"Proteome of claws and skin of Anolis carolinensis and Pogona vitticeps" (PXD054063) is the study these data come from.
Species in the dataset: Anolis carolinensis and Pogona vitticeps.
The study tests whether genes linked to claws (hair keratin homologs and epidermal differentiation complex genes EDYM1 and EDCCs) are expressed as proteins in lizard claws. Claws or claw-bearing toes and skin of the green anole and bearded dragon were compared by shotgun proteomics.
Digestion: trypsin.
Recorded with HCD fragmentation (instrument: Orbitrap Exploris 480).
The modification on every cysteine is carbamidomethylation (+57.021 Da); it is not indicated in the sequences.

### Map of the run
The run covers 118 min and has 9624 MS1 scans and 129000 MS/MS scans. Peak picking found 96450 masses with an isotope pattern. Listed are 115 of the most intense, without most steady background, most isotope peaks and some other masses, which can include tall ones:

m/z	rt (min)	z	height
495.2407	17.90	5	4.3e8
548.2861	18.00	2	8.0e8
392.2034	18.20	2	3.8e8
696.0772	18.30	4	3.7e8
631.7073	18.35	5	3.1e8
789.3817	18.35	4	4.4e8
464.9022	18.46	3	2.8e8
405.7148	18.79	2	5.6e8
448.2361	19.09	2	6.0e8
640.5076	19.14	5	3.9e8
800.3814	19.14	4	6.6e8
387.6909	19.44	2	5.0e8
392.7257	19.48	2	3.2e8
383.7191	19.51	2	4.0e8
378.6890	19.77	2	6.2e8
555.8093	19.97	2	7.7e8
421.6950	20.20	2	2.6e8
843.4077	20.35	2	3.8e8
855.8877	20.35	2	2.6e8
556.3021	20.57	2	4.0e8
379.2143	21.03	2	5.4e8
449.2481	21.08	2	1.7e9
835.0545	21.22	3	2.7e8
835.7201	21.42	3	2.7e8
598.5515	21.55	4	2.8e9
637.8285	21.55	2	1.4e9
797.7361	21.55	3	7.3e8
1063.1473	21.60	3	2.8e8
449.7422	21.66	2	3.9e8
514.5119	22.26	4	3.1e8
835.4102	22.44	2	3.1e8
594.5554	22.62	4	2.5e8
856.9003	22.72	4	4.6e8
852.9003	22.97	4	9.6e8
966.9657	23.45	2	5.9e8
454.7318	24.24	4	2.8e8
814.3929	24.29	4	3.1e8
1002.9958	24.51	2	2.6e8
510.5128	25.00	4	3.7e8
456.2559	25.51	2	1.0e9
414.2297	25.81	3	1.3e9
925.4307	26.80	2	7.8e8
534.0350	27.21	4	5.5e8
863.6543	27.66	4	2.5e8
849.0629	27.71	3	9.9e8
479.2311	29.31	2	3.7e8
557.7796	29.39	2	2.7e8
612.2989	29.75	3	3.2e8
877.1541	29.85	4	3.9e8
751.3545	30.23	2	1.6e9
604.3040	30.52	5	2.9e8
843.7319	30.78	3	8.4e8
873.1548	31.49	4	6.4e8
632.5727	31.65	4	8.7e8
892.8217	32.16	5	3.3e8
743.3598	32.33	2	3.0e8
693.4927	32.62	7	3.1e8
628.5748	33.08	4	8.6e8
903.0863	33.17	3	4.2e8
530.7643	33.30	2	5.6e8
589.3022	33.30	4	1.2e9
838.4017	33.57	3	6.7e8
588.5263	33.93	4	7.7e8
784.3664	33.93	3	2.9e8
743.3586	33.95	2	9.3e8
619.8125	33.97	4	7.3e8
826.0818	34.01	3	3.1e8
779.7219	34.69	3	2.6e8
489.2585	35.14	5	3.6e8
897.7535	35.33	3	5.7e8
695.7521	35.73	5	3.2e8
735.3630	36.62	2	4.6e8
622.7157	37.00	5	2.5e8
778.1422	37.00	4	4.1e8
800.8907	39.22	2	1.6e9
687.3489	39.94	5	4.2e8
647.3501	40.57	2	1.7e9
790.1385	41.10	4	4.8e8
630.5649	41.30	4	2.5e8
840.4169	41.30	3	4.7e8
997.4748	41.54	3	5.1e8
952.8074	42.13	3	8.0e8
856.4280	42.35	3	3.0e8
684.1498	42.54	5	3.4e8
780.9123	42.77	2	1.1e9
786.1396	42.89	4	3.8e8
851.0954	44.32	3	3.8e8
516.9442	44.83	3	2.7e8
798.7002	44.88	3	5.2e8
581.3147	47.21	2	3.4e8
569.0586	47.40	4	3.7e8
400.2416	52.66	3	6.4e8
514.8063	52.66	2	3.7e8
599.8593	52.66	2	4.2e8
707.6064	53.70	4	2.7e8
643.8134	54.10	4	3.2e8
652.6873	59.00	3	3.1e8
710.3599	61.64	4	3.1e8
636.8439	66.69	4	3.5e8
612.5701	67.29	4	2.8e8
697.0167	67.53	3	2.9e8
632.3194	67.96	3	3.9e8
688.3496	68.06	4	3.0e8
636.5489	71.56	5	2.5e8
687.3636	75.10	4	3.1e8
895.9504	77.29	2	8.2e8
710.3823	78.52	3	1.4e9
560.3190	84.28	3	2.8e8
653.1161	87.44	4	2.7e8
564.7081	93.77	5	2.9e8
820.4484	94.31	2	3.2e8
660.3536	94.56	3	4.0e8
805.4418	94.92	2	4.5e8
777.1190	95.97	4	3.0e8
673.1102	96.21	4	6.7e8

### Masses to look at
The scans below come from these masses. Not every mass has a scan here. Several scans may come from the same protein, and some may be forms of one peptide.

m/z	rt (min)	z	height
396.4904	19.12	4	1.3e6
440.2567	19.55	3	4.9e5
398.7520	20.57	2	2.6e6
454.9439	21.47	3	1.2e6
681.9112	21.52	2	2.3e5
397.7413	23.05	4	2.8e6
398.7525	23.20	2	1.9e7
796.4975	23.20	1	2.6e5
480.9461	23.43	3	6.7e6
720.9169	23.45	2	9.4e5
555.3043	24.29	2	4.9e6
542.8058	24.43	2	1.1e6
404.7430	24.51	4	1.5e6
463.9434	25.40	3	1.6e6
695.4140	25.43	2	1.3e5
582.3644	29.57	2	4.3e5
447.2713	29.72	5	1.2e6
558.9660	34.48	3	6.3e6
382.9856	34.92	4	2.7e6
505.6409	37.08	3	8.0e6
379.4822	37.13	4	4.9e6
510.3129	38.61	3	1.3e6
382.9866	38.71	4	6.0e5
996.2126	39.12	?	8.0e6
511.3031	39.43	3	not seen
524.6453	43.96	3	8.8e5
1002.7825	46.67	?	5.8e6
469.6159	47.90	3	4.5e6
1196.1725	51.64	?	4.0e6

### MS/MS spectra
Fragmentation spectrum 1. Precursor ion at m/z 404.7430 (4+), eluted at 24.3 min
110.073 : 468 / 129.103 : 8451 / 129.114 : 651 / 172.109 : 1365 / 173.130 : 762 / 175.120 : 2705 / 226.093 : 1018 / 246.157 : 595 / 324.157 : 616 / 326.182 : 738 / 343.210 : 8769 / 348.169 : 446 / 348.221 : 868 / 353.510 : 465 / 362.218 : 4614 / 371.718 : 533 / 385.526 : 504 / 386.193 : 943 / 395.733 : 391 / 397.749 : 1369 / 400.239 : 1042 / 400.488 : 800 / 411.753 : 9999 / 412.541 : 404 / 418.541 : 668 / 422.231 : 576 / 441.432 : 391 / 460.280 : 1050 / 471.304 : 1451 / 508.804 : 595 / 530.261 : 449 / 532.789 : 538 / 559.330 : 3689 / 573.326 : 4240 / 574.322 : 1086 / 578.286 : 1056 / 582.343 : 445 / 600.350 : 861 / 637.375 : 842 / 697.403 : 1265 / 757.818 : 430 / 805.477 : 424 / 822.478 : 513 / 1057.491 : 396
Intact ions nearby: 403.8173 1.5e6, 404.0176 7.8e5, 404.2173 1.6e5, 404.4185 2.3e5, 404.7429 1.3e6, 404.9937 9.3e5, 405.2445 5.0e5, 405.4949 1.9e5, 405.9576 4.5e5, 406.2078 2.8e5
Call: RIRAPEVPPEKPAR (confident)
Protein: Titin (TTN, A0ABM5EUM0)
Fragment matches:
129.11 → a1
172.11 → y3^2
175.12 → y1
246.16 → y2
324.16 → int. PPE
326.18 → y3-NH3
343.21 → y3
362.22 → b6^2
400.24 → parent-H2O^4
400.49 → parent-NH3^4
411.75 → b7^2
460.28 → b8^2
471.30 → y4
508.80 → b9^2
573.33 → b10^2
582.34 → y5-H2O
600.35 → y5
637.38 → b11^2
697.40 → y6
805.48 → b7-NH3

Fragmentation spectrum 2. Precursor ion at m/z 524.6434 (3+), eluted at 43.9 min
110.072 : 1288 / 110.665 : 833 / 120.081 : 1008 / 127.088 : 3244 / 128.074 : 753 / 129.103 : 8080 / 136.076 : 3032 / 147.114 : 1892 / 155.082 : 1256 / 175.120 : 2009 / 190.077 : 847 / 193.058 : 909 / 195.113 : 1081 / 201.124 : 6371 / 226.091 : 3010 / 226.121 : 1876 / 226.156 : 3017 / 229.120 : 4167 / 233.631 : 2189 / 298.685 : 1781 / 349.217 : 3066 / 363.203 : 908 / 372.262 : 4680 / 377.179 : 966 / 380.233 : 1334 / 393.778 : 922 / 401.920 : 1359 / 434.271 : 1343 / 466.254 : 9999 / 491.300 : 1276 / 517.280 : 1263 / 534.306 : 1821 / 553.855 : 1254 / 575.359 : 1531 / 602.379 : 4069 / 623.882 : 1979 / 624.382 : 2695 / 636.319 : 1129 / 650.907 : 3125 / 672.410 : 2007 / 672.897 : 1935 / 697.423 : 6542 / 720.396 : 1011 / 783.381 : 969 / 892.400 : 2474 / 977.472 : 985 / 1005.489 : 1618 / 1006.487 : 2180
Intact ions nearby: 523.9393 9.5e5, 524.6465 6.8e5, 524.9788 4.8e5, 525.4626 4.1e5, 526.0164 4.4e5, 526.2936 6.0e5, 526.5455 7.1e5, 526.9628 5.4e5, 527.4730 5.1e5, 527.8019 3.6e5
Call: VEPPPAK[Carbamyl]IPEVPKK (likely)
Protein: Titin (TTN, A0ABM5EUM0), if the peptide is right
Fragment matches:
129.10 → y1-H2O
147.11 → y1
201.12 → a2
229.12 → b2
349.22 → y6^2
363.20 → int. PPPA
372.26 → y3
534.31 → int. PPPAK[Carbamyl]
575.36 → y10^2
623.88 → y11^2
624.38 → y11^2 13C
672.41 → y12^2
697.42 → y6

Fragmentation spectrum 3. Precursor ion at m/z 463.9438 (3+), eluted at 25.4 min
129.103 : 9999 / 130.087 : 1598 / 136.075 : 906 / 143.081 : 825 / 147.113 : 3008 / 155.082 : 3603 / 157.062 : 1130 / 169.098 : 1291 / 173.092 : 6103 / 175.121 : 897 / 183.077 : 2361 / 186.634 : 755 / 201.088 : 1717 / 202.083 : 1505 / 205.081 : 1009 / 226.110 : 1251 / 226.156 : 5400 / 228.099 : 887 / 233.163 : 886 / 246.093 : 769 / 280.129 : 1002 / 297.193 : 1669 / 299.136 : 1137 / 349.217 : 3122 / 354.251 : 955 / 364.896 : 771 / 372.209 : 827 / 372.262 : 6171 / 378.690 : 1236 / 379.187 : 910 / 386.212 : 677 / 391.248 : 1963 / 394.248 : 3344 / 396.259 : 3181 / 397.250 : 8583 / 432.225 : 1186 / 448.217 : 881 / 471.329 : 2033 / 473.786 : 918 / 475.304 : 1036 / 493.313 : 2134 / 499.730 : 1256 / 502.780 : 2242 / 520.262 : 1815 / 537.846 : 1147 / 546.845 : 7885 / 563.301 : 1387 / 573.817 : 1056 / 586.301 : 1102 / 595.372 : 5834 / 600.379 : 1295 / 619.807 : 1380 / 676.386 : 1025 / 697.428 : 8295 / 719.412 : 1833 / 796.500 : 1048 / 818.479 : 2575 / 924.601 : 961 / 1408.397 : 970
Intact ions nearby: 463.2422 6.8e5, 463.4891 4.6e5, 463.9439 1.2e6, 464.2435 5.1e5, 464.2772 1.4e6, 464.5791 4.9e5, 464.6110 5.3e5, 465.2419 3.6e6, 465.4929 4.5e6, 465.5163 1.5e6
Call: EAPPAKVPEVPKK (confident)
Protein: Titin (TTN, A0ABM5EUM0)
Fragment matches:
129.10 → y1-H2O
130.09 → y1-NH3
147.11 → y1
169.10 → int. AP
173.09 → a2
183.08 → b2-H2O
186.63 → y3^2
201.09 → b2
226.16 → int. PK
280.13 → b3-H2O
297.19 → int. PAK
349.22 → y6^2
354.25 → y3-H2O
372.26 → y3
394.25 → int. PPAK
396.26 → int. PAKV
397.25 → y11^3
448.22 → b5-H2O
471.33 → y4
493.31 → int. PPAKV
537.85 → y10-H2O^2
546.85 → y10^2
595.37 → y11^2
600.38 → y5
697.43 → y6
796.50 → y7
924.60 → y8

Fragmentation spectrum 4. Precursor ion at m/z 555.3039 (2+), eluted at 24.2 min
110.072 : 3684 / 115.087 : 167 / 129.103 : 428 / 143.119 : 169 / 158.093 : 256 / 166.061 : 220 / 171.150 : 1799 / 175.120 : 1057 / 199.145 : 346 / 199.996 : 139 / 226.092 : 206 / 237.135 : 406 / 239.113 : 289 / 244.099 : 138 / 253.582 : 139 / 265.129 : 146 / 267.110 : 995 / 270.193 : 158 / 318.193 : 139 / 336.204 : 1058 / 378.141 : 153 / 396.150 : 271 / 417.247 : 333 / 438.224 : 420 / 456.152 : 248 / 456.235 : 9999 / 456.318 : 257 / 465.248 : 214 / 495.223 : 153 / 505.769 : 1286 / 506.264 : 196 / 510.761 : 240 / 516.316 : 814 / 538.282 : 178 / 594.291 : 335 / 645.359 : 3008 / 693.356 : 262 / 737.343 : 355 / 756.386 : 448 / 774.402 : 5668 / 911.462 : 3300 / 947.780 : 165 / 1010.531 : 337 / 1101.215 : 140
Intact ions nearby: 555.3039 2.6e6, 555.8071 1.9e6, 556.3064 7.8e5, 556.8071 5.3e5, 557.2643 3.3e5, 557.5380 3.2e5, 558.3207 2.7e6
Call: VVHEEVIER (confident)
Protein: Titin (TTN, A0ABM5EUM0)
Fragment matches:
110.07 → immonium H
158.09 → y1-NH3
171.15 → a2
175.12 → y1
199.15 → b2
237.14 → int. VH
239.11 → int. HE-CO
267.11 → int. HE
318.19 → b3-H2O
336.20 → b3
378.14 → int. HEE-H2O
396.15 → int. HEE
417.25 → y3
456.24 → y7^2
465.25 → b4
495.22 → int. VHEE
505.77 → y8^2
516.32 → y4
594.29 → b5
645.36 → y5
693.36 → b6
756.39 → y6-H2O
774.40 → y6
911.46 → y7
1010.53 → y8

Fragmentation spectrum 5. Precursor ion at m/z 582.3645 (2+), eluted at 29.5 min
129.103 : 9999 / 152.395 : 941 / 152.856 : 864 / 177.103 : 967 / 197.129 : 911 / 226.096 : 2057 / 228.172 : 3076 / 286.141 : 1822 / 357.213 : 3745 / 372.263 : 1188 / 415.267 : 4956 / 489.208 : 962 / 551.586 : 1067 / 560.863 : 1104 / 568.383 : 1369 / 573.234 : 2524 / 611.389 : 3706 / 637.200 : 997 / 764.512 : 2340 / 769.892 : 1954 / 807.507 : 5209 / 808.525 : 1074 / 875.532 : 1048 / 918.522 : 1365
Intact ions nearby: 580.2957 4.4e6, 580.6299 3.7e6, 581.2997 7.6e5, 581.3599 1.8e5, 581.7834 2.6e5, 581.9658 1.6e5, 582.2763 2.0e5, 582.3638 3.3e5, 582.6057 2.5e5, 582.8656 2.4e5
Call: VKEPVPVPK[Carbamyl]K (possible)
Protein: Titin (TTN, A0ABM5EUM0), if the peptide is right
Fragment matches:
129.10 → y1-H2O
228.17 → b2
357.21 → b3
415.27 → y3
611.39 → y5
807.51 → y7

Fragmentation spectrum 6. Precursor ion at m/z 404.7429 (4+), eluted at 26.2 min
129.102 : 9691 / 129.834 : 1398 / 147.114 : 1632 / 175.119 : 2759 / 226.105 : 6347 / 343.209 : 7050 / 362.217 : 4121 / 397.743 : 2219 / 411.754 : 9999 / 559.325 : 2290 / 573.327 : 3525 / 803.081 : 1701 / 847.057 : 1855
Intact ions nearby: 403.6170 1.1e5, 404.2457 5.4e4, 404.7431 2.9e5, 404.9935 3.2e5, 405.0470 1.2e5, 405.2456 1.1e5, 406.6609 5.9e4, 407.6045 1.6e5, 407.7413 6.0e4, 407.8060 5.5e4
The same precursor as scan 1, but 2 min later. The peaks in common include that scan's b6^2, b7^2, b10^2, y1 and y3.
Call: RIRAPEVPPEKPAR (probable)
Protein: Titin (TTN, A0ABM5EUM0)
Fragment matches:
175.12 → y1
343.21 → y3
362.22 → b6^2
411.75 → b7^2
573.33 → b10^2

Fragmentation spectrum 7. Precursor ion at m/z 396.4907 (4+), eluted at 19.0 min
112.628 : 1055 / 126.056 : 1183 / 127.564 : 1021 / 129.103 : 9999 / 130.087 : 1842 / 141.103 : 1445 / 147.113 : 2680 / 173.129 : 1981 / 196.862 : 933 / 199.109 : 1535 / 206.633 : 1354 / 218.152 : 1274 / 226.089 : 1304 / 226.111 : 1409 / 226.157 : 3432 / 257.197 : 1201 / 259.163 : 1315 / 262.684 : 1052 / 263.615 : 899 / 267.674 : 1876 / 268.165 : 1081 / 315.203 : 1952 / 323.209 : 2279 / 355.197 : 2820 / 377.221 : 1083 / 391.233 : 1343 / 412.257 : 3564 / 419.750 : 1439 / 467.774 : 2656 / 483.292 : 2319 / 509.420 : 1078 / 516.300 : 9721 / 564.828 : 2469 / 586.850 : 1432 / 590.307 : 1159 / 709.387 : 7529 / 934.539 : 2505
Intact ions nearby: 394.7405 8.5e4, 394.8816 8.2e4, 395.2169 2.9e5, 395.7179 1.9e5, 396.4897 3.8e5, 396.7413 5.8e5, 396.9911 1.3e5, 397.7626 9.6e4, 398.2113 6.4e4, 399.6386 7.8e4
Call: KKPTPPPKPEAPPAK (confident)
Protein: Titin (TTN, A0ABM5EUM0)
Fragment matches:
129.10 → b2^2
130.09 → y1-NH3
147.11 → y1
199.11 → int. PT
206.63 → y4^2
218.15 → y2
226.16 → int. KP
257.20 → b2
267.67 → b5-H2O^2
268.17 → b5-NH3^2
315.20 → y3
323.21 → int. PPK
355.20 → y7^2
391.23 → b11^3
412.26 → y4
467.77 → y9^2
483.29 → y5
516.30 → y10^2
564.83 → y11^2
709.39 → y7
934.54 → y9

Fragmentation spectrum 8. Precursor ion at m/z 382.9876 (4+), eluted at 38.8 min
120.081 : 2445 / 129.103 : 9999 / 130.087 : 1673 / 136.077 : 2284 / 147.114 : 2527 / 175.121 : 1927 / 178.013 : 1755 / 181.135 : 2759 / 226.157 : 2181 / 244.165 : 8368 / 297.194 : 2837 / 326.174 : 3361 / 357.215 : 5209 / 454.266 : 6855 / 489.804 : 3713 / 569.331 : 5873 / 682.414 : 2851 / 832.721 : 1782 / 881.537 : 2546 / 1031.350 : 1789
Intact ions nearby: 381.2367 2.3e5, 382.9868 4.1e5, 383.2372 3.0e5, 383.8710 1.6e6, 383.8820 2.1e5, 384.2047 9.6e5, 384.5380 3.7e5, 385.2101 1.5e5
Call: KVEPPPAKIPEVPK (probable)
Protein: Titin (TTN, A0ABM5EUM0)
Fragment matches:
129.10 → y1-H2O
130.09 → y1-NH3
147.11 → y1
226.16 → y2-H2O
244.17 → y2
297.19 → int. PAK
326.17 → int. VEP
357.22 → b3
454.27 → b4
489.80 → y9^2
569.33 → y5
682.41 → y6
881.54 → y8

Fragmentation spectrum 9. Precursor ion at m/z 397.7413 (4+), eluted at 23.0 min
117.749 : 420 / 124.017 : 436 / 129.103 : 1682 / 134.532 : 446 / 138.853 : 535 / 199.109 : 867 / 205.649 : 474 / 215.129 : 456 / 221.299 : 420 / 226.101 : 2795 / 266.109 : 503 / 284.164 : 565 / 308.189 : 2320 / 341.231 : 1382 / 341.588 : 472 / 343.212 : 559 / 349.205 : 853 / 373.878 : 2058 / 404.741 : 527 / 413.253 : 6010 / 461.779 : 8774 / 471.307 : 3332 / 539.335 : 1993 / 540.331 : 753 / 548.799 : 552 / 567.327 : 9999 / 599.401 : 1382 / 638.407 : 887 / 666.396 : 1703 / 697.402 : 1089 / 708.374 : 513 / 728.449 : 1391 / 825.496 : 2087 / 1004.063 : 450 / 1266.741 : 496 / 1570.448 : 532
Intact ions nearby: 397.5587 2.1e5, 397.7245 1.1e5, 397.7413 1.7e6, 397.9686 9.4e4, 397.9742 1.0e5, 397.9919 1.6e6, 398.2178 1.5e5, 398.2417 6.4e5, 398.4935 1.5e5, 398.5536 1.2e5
Call: IRAPEVPPEKPARK (confident)
Protein: Titin (TTN, A0ABM5EUM0)
Fragment matches:
129.10 → y1-H2O
284.16 → b5^2
308.19 → y8^3
341.23 → b3
404.74 → y7-NH3^2
413.25 → y7^2
461.78 → y8^2
471.31 → y4
539.34 → a5
567.33 → b5
599.40 → y5
666.40 → b6
728.45 → y6
825.50 → y7

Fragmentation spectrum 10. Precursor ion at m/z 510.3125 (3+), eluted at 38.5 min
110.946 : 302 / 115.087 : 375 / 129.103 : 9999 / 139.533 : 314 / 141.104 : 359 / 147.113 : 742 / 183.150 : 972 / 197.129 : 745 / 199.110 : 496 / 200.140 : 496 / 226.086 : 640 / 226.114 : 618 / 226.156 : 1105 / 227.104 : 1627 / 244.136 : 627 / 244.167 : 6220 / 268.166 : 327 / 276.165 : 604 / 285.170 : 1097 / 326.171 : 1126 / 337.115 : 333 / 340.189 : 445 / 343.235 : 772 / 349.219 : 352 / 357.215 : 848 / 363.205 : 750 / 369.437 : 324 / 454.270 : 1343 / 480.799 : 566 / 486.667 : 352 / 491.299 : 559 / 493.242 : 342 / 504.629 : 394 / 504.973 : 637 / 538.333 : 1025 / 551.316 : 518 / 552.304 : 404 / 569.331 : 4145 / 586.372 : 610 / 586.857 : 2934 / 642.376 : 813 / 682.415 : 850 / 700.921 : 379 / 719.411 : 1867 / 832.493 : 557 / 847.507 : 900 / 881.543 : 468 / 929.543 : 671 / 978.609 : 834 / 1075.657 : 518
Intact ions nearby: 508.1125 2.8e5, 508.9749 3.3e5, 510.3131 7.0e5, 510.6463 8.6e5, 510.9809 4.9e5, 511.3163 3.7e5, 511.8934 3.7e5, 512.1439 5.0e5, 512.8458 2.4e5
The same neutral mass as scan 8, in a different charge state and at about the same time. The peaks in common include scan 8's b3, b4, y1, y2, y5, y6 and y8.
Call: KVEPPPAKIPEVPK (confident)
Protein: Titin (TTN, A0ABM5EUM0)
Fragment matches:
129.10 → y1-H2O
147.11 → y1
197.13 → int. VP
199.11 → int. EP-CO
200.14 → int. AK
226.16 → y2-H2O
227.10 → int. EP
244.17 → y2
276.17 → b5^2
285.17 → y5^2
326.17 → int. VEP
340.19 → b3-NH3
343.24 → y3
357.22 → b3
363.21 → int. PPPA
454.27 → b4
480.80 → b9^2
491.30 → int. PPPAK
504.63 → parent-NH3^3
538.33 → y10^2
551.32 → b5
552.30 → y5-NH3
569.33 → y5
586.86 → y11^2
642.38 → y12-H2O^2
682.42 → y6
700.92 → y13^2
719.41 → b7
847.51 → b8
881.54 → y8
978.61 → y9
1075.66 → y10

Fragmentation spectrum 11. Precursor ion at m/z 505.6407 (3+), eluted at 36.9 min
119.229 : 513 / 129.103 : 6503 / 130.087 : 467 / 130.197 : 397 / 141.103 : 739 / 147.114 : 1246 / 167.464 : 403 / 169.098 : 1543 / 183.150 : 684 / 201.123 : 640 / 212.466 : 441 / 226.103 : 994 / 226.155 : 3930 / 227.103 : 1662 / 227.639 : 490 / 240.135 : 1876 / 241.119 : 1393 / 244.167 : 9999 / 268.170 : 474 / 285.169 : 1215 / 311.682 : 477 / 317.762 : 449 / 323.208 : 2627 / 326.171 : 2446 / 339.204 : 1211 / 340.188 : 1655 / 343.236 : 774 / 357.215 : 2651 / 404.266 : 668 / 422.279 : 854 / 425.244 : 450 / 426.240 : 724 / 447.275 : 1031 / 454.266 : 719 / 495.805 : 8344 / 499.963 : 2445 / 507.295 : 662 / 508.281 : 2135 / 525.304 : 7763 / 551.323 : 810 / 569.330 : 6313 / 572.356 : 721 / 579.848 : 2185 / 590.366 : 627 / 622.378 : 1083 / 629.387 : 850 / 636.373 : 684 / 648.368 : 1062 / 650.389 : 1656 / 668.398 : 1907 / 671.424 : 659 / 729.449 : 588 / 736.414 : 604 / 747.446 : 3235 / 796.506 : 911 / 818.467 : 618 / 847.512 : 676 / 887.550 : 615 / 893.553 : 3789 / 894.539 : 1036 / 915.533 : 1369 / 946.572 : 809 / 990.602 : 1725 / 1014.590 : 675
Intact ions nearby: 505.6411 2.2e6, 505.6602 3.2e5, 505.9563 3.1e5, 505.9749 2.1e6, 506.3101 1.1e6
Call: KEVPAPPKVPEVPK (confident)
Protein: Titin (TTN, A0ABM5EUM0)
Fragment matches:
129.10 → y1-H2O
130.09 → y1-NH3
141.10 → int. PA-CO
147.11 → y1
169.10 → int. PA
226.16 → y2-H2O
227.10 → int. PE
227.64 → b4^2
240.14 → b2-H2O
241.12 → b2-NH3
244.17 → y2
285.17 → y5^2
311.68 → b6^2
323.21 → int. PPK
326.17 → int. EVP
339.20 → b3-H2O
340.19 → b3-NH3
343.24 → y3
357.22 → b3
422.28 → int. PPKV
425.24 → int. VPEV
447.28 → y8^2
454.27 → b4
495.81 → y9^2
499.96 → parent-NH3^3
507.30 → b5-H2O
508.28 → b5-NH3
525.30 → b5
551.32 → y5-H2O
569.33 → y5
579.85 → y11^2
590.37 → int. PAPPKV
629.39 → y12^2
636.37 → b12^2
650.39 → y6-H2O
668.40 → y6
796.51 → y7
847.51 → b8
893.55 → y8
946.57 → b9
990.60 → y9

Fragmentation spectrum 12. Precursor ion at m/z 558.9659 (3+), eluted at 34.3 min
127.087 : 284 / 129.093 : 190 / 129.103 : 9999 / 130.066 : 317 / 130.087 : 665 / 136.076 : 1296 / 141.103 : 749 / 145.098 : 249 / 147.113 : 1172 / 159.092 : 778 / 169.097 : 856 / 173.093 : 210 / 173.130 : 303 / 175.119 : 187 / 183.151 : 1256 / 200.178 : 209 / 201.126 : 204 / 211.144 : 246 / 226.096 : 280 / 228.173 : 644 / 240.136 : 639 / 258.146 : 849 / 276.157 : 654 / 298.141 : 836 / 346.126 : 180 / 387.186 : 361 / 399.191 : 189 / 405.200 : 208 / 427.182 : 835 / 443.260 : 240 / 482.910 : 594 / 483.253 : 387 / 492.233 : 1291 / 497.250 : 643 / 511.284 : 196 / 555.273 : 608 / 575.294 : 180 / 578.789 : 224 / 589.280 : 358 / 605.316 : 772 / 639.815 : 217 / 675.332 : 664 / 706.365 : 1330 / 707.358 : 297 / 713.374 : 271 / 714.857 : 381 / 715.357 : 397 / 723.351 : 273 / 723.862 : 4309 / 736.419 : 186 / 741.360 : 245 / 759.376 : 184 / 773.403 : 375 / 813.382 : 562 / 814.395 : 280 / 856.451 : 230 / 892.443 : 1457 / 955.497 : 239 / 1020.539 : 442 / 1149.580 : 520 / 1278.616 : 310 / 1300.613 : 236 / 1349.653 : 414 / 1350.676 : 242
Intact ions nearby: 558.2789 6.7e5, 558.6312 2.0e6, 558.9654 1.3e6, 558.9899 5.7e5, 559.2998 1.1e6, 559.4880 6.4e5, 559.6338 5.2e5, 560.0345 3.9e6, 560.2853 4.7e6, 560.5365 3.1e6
Call: KVPAEEKWTISEEK selected as M+1 (confident)
Protein: Titin (TTN, A0ABM5EUM0)
Fragment matches:
129.10 → y1-H2O
130.07 → y2-NH3^2
130.09 → y1-NH3
141.10 → int. PA-CO
147.11 → y1
159.09 → immonium W
169.10 → int. PA
173.13 → int. IS-CO
200.18 → a2
201.13 → int. IS
211.14 → b2-NH3
228.17 → b2
258.15 → y2-H2O
276.16 → y2
298.14 → int. PAE
346.13 → int. SEE
387.19 → y3-H2O
405.20 → y3
427.18 → int. PAEE
482.91 → y12^3
492.23 → y4
575.29 → y9^2
605.32 → y5
639.82 → y10^2
675.33 → y11^2
706.37 → y6
714.86 → y12-H2O^2
715.36 → y12-H2O^2 13C
723.86 → y12^2
741.36 → int. PAEEKW
773.40 → y13^2
892.44 → y7
1020.54 → y8
1149.58 → y9
1278.62 → y10
1349.65 → y11

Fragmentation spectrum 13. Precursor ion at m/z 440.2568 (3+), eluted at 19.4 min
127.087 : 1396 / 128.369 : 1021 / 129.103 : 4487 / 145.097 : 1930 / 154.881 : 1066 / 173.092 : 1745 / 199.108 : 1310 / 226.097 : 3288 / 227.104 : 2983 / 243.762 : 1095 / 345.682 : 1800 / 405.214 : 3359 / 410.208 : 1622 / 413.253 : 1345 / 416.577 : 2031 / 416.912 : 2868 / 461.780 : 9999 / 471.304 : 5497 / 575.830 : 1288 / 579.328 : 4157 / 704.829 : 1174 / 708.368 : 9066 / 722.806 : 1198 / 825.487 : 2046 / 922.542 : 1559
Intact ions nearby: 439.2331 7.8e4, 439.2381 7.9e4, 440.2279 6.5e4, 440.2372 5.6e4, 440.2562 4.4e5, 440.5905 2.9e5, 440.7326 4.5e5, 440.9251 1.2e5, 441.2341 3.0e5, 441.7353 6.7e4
Compared with scan 9, this peptide measures about 269.19 Da lighter. Shared peaks include scan 9's y4, y7, y7^2 and y8^2.
Call: APEVPPEKPARK (probable)
Protein: Titin (TTN, A0ABM5EUM0)
Fragment matches:
129.10 → y1-H2O
413.25 → y7^2
416.58 → y11^3
416.91 → y11^3 13C
461.78 → y8^2
471.30 → y4
575.83 → y10^2
825.49 → y7
922.54 → y8

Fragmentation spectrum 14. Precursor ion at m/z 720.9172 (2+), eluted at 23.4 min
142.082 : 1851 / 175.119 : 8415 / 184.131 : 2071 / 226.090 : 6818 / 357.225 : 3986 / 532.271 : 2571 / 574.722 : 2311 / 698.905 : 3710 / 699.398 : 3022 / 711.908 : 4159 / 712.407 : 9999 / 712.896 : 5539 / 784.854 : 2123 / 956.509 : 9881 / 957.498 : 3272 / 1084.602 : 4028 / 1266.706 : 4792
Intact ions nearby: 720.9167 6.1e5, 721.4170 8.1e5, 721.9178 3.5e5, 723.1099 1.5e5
Call: VTRKPVVEEVER (probable)
Protein: Titin (TTN, A0ABM5EUM0)
Fragment matches:
175.12 → y1
357.23 → b3
532.27 → y4
711.91 → parent-H2O^2
712.41 → parent-NH3^2
956.51 → y8
1084.60 → y9
1266.71 → b11

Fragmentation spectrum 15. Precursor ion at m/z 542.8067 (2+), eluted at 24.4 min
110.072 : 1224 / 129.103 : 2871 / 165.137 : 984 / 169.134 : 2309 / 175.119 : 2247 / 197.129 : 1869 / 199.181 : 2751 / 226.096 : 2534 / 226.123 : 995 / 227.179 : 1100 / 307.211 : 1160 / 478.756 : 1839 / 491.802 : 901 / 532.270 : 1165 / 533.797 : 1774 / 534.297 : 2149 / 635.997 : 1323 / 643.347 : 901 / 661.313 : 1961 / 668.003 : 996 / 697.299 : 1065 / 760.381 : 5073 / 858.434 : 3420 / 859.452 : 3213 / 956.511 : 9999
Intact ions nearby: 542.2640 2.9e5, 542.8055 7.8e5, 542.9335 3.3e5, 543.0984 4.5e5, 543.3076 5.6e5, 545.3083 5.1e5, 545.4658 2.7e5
Compared with scan 14, the neutral mass is about 356.22 Da lighter. The peaks in common include that scan's y1, y4 and y8.
Call: KPVVEEVER (confident)
Protein: Titin (TTN, A0ABM5EUM0)
Fragment matches:
169.13 → int. PV-CO
175.12 → y1
197.13 → int. PV
307.21 → b3-H2O
478.76 → y8^2
532.27 → y4
533.80 → parent-H2O^2
534.30 → parent-NH3^2
661.31 → y5
760.38 → y6
859.45 → y7
956.51 → y8

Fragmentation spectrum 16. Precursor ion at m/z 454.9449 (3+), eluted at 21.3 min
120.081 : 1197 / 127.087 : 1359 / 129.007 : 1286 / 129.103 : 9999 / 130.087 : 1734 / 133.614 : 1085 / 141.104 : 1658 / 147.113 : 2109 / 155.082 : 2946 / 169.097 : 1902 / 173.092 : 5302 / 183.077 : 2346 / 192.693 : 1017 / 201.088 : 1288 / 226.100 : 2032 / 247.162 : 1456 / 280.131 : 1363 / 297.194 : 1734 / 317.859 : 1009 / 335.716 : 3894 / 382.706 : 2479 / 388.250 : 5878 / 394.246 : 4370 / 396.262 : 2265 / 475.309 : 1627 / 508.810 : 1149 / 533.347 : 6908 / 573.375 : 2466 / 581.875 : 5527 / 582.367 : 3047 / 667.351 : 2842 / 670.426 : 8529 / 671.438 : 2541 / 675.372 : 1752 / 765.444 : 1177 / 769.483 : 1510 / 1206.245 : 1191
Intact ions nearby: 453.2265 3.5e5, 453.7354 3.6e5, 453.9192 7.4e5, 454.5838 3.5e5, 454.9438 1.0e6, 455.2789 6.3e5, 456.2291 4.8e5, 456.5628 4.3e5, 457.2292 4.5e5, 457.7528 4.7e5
Call: EAPPAKVPAVQKK (confident)
Protein: Titin (TTN, A0ABM5EUM0)
Fragment matches:
129.10 → y1-H2O
130.09 → y1-NH3
141.10 → int. AP-CO
147.11 → y1
169.10 → int. AP
173.09 → a2
183.08 → b2-H2O
201.09 → b2
280.13 → b3-H2O
297.19 → int. PAK
335.72 → y6^2
388.25 → y11^3
394.25 → int. PPAK
396.26 → int. PAKV
533.35 → y10^2
573.38 → y5
581.88 → y11^2
670.43 → y6
769.48 → y7

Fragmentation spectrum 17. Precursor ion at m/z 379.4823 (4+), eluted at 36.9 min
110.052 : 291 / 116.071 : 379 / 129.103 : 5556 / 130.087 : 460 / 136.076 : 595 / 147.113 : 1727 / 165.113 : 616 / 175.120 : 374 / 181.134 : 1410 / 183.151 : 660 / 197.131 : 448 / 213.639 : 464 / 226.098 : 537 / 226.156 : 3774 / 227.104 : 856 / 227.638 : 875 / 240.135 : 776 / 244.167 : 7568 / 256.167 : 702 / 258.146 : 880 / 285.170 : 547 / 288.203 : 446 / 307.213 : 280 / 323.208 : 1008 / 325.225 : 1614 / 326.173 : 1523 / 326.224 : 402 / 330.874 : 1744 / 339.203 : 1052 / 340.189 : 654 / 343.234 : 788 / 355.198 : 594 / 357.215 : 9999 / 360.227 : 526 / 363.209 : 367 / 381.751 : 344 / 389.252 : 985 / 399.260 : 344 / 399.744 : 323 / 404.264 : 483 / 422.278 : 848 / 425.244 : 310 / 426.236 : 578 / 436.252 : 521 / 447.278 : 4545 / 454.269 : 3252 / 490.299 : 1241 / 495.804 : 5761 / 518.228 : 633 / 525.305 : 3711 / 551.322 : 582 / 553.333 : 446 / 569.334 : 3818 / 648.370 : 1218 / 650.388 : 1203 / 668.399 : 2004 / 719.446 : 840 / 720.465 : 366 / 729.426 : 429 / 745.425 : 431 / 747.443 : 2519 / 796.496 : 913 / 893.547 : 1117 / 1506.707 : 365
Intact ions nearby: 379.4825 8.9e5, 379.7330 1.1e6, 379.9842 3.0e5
The same neutral mass as scan 11, at another charge and at about the same time. Recurring here: scan 11's y3, y5, y5^2, y6, y7, y8, y8^2 and y9^2.
Call: KEVPAPPKVPEVPK (confident)
Protein: Titin (TTN, A0ABM5EUM0)
Fragment matches:
129.10 → y1-H2O
130.09 → y1-NH3
147.11 → y1
197.13 → int. VP
226.16 → y2-H2O
227.10 → int. PE
227.64 → b4^2
240.14 → b2-H2O
244.17 → y2
258.15 → b2
285.17 → y5^2
323.21 → int. PPK
325.23 → y3-H2O
326.17 → int. EVP
330.87 → y9^3
339.20 → b3-H2O
340.19 → b3-NH3
343.23 → y3
357.22 → b3
422.28 → int. PPKV
425.24 → int. VPEV
436.25 → b4-H2O
447.28 → y8^2
454.27 → b4
495.80 → y9^2
525.31 → b5
551.32 → y5-H2O
569.33 → y5
648.37 → int. PPKVPE
650.39 → y6-H2O
668.40 → y6
796.50 → y7
893.55 → y8

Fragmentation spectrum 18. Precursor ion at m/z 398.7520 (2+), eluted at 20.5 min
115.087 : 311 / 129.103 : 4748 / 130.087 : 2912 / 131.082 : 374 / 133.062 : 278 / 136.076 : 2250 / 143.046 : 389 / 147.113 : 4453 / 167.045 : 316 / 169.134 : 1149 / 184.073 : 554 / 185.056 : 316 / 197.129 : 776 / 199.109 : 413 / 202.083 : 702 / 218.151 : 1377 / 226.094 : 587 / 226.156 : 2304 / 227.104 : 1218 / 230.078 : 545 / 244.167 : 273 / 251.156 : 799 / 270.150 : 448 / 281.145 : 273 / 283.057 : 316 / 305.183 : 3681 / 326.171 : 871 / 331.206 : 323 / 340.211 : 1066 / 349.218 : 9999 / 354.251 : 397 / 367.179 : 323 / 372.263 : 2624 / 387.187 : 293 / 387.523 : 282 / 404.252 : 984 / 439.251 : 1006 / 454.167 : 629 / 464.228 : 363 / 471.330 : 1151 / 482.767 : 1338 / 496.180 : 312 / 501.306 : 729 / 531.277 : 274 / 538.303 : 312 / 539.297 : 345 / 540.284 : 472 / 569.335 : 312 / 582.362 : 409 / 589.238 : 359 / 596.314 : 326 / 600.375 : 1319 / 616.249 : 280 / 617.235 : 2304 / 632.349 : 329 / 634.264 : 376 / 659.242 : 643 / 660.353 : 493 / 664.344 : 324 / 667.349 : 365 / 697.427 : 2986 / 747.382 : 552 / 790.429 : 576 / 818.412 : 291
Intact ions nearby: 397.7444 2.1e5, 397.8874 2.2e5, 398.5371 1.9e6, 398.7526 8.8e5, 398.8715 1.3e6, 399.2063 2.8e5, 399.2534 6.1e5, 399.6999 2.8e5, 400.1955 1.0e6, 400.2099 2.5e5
Compared with scan 3, this peptide measures about 593.32 Da lighter. The peaks in common include that scan's y1, y3, y4, y5, y6 and y6^2.
Call: VPEVPKK (likely)
Protein: Titin (TTN, A0ABM5EUM0), if the peptide is right
Fragment matches:
129.10 → y1-H2O
130.09 → y1-NH3
147.11 → y1
169.13 → a2
197.13 → b2
199.11 → int. PE-CO
226.16 → int. PK
227.10 → int. PE
326.17 → b3
340.21 → y6-H2O^2
349.22 → y6^2
354.25 → y3-H2O
372.26 → y3
471.33 → y4
582.36 → y5-H2O
600.38 → y5
697.43 → y6

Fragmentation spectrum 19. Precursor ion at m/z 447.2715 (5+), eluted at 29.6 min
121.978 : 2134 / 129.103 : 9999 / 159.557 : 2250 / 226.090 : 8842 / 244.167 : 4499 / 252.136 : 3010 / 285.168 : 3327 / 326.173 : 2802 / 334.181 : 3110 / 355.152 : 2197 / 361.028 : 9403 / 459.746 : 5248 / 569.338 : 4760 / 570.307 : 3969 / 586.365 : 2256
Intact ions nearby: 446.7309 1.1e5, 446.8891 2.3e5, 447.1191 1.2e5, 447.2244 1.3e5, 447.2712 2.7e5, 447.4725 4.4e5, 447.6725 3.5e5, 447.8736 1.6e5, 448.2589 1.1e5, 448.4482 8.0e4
Call: KKPTPPPKPEAPPAKVPEVPK (possible)
Protein: Titin (TTN, A0ABM5EUM0), if the peptide is right
Fragment matches:
129.10 → b2^2
244.17 → y2
285.17 → y5^2
326.17 → int. VPE
569.34 → y5

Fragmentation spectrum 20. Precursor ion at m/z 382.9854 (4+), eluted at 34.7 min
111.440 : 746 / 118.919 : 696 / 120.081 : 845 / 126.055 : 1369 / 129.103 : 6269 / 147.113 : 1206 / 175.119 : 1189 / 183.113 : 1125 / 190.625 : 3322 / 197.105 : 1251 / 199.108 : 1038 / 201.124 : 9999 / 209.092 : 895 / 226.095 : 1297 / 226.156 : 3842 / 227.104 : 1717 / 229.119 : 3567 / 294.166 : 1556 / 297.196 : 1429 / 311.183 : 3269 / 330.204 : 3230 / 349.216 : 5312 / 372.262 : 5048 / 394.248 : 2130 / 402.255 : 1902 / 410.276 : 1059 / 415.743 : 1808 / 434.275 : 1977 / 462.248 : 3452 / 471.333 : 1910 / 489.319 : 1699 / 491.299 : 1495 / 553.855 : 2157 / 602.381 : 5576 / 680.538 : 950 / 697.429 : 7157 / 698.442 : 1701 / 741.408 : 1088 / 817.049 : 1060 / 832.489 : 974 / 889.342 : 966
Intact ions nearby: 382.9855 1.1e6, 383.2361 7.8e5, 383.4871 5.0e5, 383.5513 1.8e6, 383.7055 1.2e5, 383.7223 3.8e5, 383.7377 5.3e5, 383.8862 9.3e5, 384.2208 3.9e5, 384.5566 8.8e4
Call: VEPPPAKIPEVPKK (confident)
Protein: Titin (TTN, A0ABM5EUM0)
Fragment matches:
129.10 → y1-H2O
147.11 → y1
199.11 → int. EP-CO
201.12 → a2
209.09 → int. EP-H2O
226.16 → int. PK
227.10 → int. EP
229.12 → b2
349.22 → y6^2
372.26 → y3
394.25 → int. PPAK
410.28 → int. PAKI
434.28 → y12^3
471.33 → y4
491.30 → int. PPPAK
553.86 → y10^2
602.38 → y11^2
697.43 → y6
832.49 → b8

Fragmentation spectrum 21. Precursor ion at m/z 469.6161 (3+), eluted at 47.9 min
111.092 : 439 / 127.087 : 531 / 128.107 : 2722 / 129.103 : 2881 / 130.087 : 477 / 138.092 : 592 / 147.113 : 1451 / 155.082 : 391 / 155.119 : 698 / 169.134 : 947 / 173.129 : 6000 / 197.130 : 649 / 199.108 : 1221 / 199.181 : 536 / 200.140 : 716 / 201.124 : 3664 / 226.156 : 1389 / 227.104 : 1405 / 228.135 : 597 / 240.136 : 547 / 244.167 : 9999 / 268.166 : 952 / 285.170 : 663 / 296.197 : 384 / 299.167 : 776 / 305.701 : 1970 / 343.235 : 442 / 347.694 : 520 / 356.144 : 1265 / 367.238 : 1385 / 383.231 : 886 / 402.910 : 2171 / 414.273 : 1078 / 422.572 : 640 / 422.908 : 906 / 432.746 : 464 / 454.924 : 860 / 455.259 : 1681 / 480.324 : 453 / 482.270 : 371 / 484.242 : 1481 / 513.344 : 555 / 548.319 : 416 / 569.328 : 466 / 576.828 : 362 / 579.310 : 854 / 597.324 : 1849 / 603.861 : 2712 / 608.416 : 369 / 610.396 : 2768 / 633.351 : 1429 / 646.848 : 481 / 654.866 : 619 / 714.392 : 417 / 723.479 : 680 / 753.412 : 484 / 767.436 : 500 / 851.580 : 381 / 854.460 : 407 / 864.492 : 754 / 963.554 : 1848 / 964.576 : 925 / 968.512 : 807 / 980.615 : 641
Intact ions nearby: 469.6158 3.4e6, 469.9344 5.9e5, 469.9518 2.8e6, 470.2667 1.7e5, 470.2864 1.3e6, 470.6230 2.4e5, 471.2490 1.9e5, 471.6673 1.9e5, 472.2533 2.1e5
Call: VTPEEKLPVAVPK (confident)
Protein: Titin (TTN, A0ABM5EUM0)
Fragment matches:
129.10 → y1-H2O
130.09 → y1-NH3
147.11 → y1
169.13 → int. PV-CO
173.13 → a2
197.13 → int. PV
199.11 → int. TP
201.12 → b2
226.16 → y2-H2O
227.10 → int. PE
244.17 → y2
268.17 → int. PVA
305.70 → y6^2
343.24 → y3
356.14 → int. PEE
367.24 → int. PVAV
402.91 → y11^3
414.27 → y4
484.24 → int. PEEK
513.34 → y5
597.32 → int. PEEKL
603.86 → y11^2
610.40 → y6
723.48 → y7
851.58 → y8
980.62 → y9

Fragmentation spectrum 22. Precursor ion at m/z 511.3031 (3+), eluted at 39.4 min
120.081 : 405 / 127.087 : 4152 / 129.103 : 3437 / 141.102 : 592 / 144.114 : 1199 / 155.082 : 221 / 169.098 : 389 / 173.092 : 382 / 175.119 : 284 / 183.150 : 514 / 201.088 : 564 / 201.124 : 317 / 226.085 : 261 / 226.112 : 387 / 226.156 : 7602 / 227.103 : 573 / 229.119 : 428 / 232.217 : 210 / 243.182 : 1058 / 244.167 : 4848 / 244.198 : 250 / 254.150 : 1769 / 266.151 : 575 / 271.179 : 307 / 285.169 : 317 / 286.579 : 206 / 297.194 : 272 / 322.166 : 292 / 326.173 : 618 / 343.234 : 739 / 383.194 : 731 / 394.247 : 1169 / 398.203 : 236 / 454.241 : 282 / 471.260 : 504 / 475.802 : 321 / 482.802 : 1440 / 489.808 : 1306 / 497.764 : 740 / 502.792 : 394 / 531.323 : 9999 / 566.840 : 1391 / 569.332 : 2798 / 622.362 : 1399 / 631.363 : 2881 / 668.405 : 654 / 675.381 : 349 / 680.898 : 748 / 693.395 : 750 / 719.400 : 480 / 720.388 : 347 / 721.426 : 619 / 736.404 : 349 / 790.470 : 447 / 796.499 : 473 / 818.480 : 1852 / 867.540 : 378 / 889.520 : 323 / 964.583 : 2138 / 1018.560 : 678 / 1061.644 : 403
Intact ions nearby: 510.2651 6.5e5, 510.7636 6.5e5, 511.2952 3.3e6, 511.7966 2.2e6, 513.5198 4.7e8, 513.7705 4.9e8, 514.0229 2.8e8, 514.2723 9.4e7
Call: K[Carbamyl]VEAPPAKVPEVPK (likely) or [Carbamyl]-KVEAPPAKVPEVPK (unlikely)
Protein: Titin (TTN, A0ABM5EUM0)
Fragment matches (best match):
127.09 → b2-H2O^2
129.10 → y1-H2O
141.10 → int. AP-CO
144.11 → a1
169.10 → int. AP
173.09 → int. EA-CO
201.09 → int. EA
201.12 → int. VE-CO
226.16 → y2-H2O
227.10 → int. PE
229.12 → int. VE
243.18 → a2
244.17 → y2
254.15 → b2-NH3
266.15 → int. APP
271.18 → b2
285.17 → y5^2
297.19 → int. PAK
326.17 → int. VPE
343.23 → y3
383.19 → b3-NH3
394.25 → int. PPAK
471.26 → b4
482.80 → y9^2
531.32 → y10^2
566.84 → y11^2
569.33 → y5
622.36 → y12-H2O^2
631.36 → y12^2
668.41 → y6
680.90 → y13^2
693.40 → b13^2
736.40 → b7
796.50 → y7
867.54 → y8
964.58 → y9
1061.64 → y10

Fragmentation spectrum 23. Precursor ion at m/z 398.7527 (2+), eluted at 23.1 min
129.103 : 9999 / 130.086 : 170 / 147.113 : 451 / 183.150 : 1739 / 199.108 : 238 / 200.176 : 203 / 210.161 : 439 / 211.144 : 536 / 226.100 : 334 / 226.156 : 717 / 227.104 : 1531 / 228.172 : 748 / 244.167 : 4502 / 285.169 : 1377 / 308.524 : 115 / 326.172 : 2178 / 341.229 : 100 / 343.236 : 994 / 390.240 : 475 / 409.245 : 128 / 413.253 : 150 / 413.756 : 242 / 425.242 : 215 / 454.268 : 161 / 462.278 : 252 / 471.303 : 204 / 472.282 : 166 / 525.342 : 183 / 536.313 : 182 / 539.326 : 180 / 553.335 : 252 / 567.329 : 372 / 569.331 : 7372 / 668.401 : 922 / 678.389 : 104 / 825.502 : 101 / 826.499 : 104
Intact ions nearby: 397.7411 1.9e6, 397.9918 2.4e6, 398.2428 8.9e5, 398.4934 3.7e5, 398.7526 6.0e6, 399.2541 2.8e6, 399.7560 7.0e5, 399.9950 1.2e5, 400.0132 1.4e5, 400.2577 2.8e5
Against scan 17, the neutral mass is about 718.41 Da lighter. The peaks in common include that scan's y1, y2, y3, y5, y5^2 and y6.
Call: KVPEVPK (confident)
Protein: Titin (TTN, A0ABM5EUM0)
Fragment matches:
129.10 → y1-H2O
130.09 → y1-NH3
147.11 → y1
199.11 → int. PE-CO
200.18 → a2
210.16 → b2-H2O
211.14 → b2-NH3
226.16 → y2-H2O
227.10 → int. PE
228.17 → b2
244.17 → y2
285.17 → y5^2
326.17 → int. VPE
343.24 → y3
390.24 → parent-NH3^2
425.24 → int. VPEV
454.27 → b4
472.28 → y4
525.34 → a5
536.31 → b5-NH3
553.34 → b5
569.33 → y5
668.40 → y6

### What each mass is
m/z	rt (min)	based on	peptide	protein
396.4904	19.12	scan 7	KKPTPPPKPEAPPAK	TTN
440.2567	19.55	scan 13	APEVPPEKPARK	TTN
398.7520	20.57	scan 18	VPEVPKK (uncertain)	TTN, if the peptide is right
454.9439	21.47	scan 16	EAPPAKVPAVQKK	TTN
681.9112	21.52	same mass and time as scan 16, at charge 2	EAPPAKVPAVQKK	TTN
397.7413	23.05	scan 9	IRAPEVPPEKPARK	TTN
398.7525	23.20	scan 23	KVPEVPK	TTN
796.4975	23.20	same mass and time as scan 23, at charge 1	KVPEVPK	TTN
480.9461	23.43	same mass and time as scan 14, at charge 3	VTRKPVVEEVER	TTN
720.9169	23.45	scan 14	VTRKPVVEEVER	TTN
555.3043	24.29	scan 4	VVHEEVIER	TTN
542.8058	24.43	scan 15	KPVVEEVER	TTN
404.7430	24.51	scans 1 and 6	RIRAPEVPPEKPAR	TTN
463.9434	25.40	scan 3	EAPPAKVPEVPKK	TTN
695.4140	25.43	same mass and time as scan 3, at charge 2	EAPPAKVPEVPKK	TTN
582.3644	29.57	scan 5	VKEPVPVPK[Carbamyl]K (only a guess)	TTN, if the peptide is right
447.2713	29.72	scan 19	KKPTPPPKPEAPPAKVPEVPK (uncertain)	TTN, if the peptide is right
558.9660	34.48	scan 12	KVPAEEKWTISEEK selected as M+1	TTN
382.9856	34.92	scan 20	VEPPPAKIPEVPKK	TTN
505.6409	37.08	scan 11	KEVPAPPKVPEVPK	TTN
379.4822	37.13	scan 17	KEVPAPPKVPEVPK	TTN
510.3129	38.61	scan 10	KVEPPPAKIPEVPK	TTN
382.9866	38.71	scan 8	KVEPPPAKIPEVPK	TTN
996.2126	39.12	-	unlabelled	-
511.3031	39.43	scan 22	K[Carbamyl]VEAPPAKVPEVPK (site uncertain)	TTN
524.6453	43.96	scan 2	VEPPPAK[Carbamyl]IPEVPKK (uncertain)	TTN, if the peptide is right
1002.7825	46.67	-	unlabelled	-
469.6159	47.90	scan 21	VTPEEKLPVAVPK	TTN
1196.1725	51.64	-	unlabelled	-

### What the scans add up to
- Scans 1, 3, 4, 6, 7, 8, 9, 10, 11, 12, 13, 14, 15, 16, 17, 20, 21, 22 and 23: 16 peptides of Titin (TTN, A0ABM5EUM0). These scans cover residues 10301-10312, 10324-10361, 10430-10444, 10450-10471, 10485-10498 and 10526-10565 of its 35318 residues. Scans 2, 5, 18 and 19 may belong here too.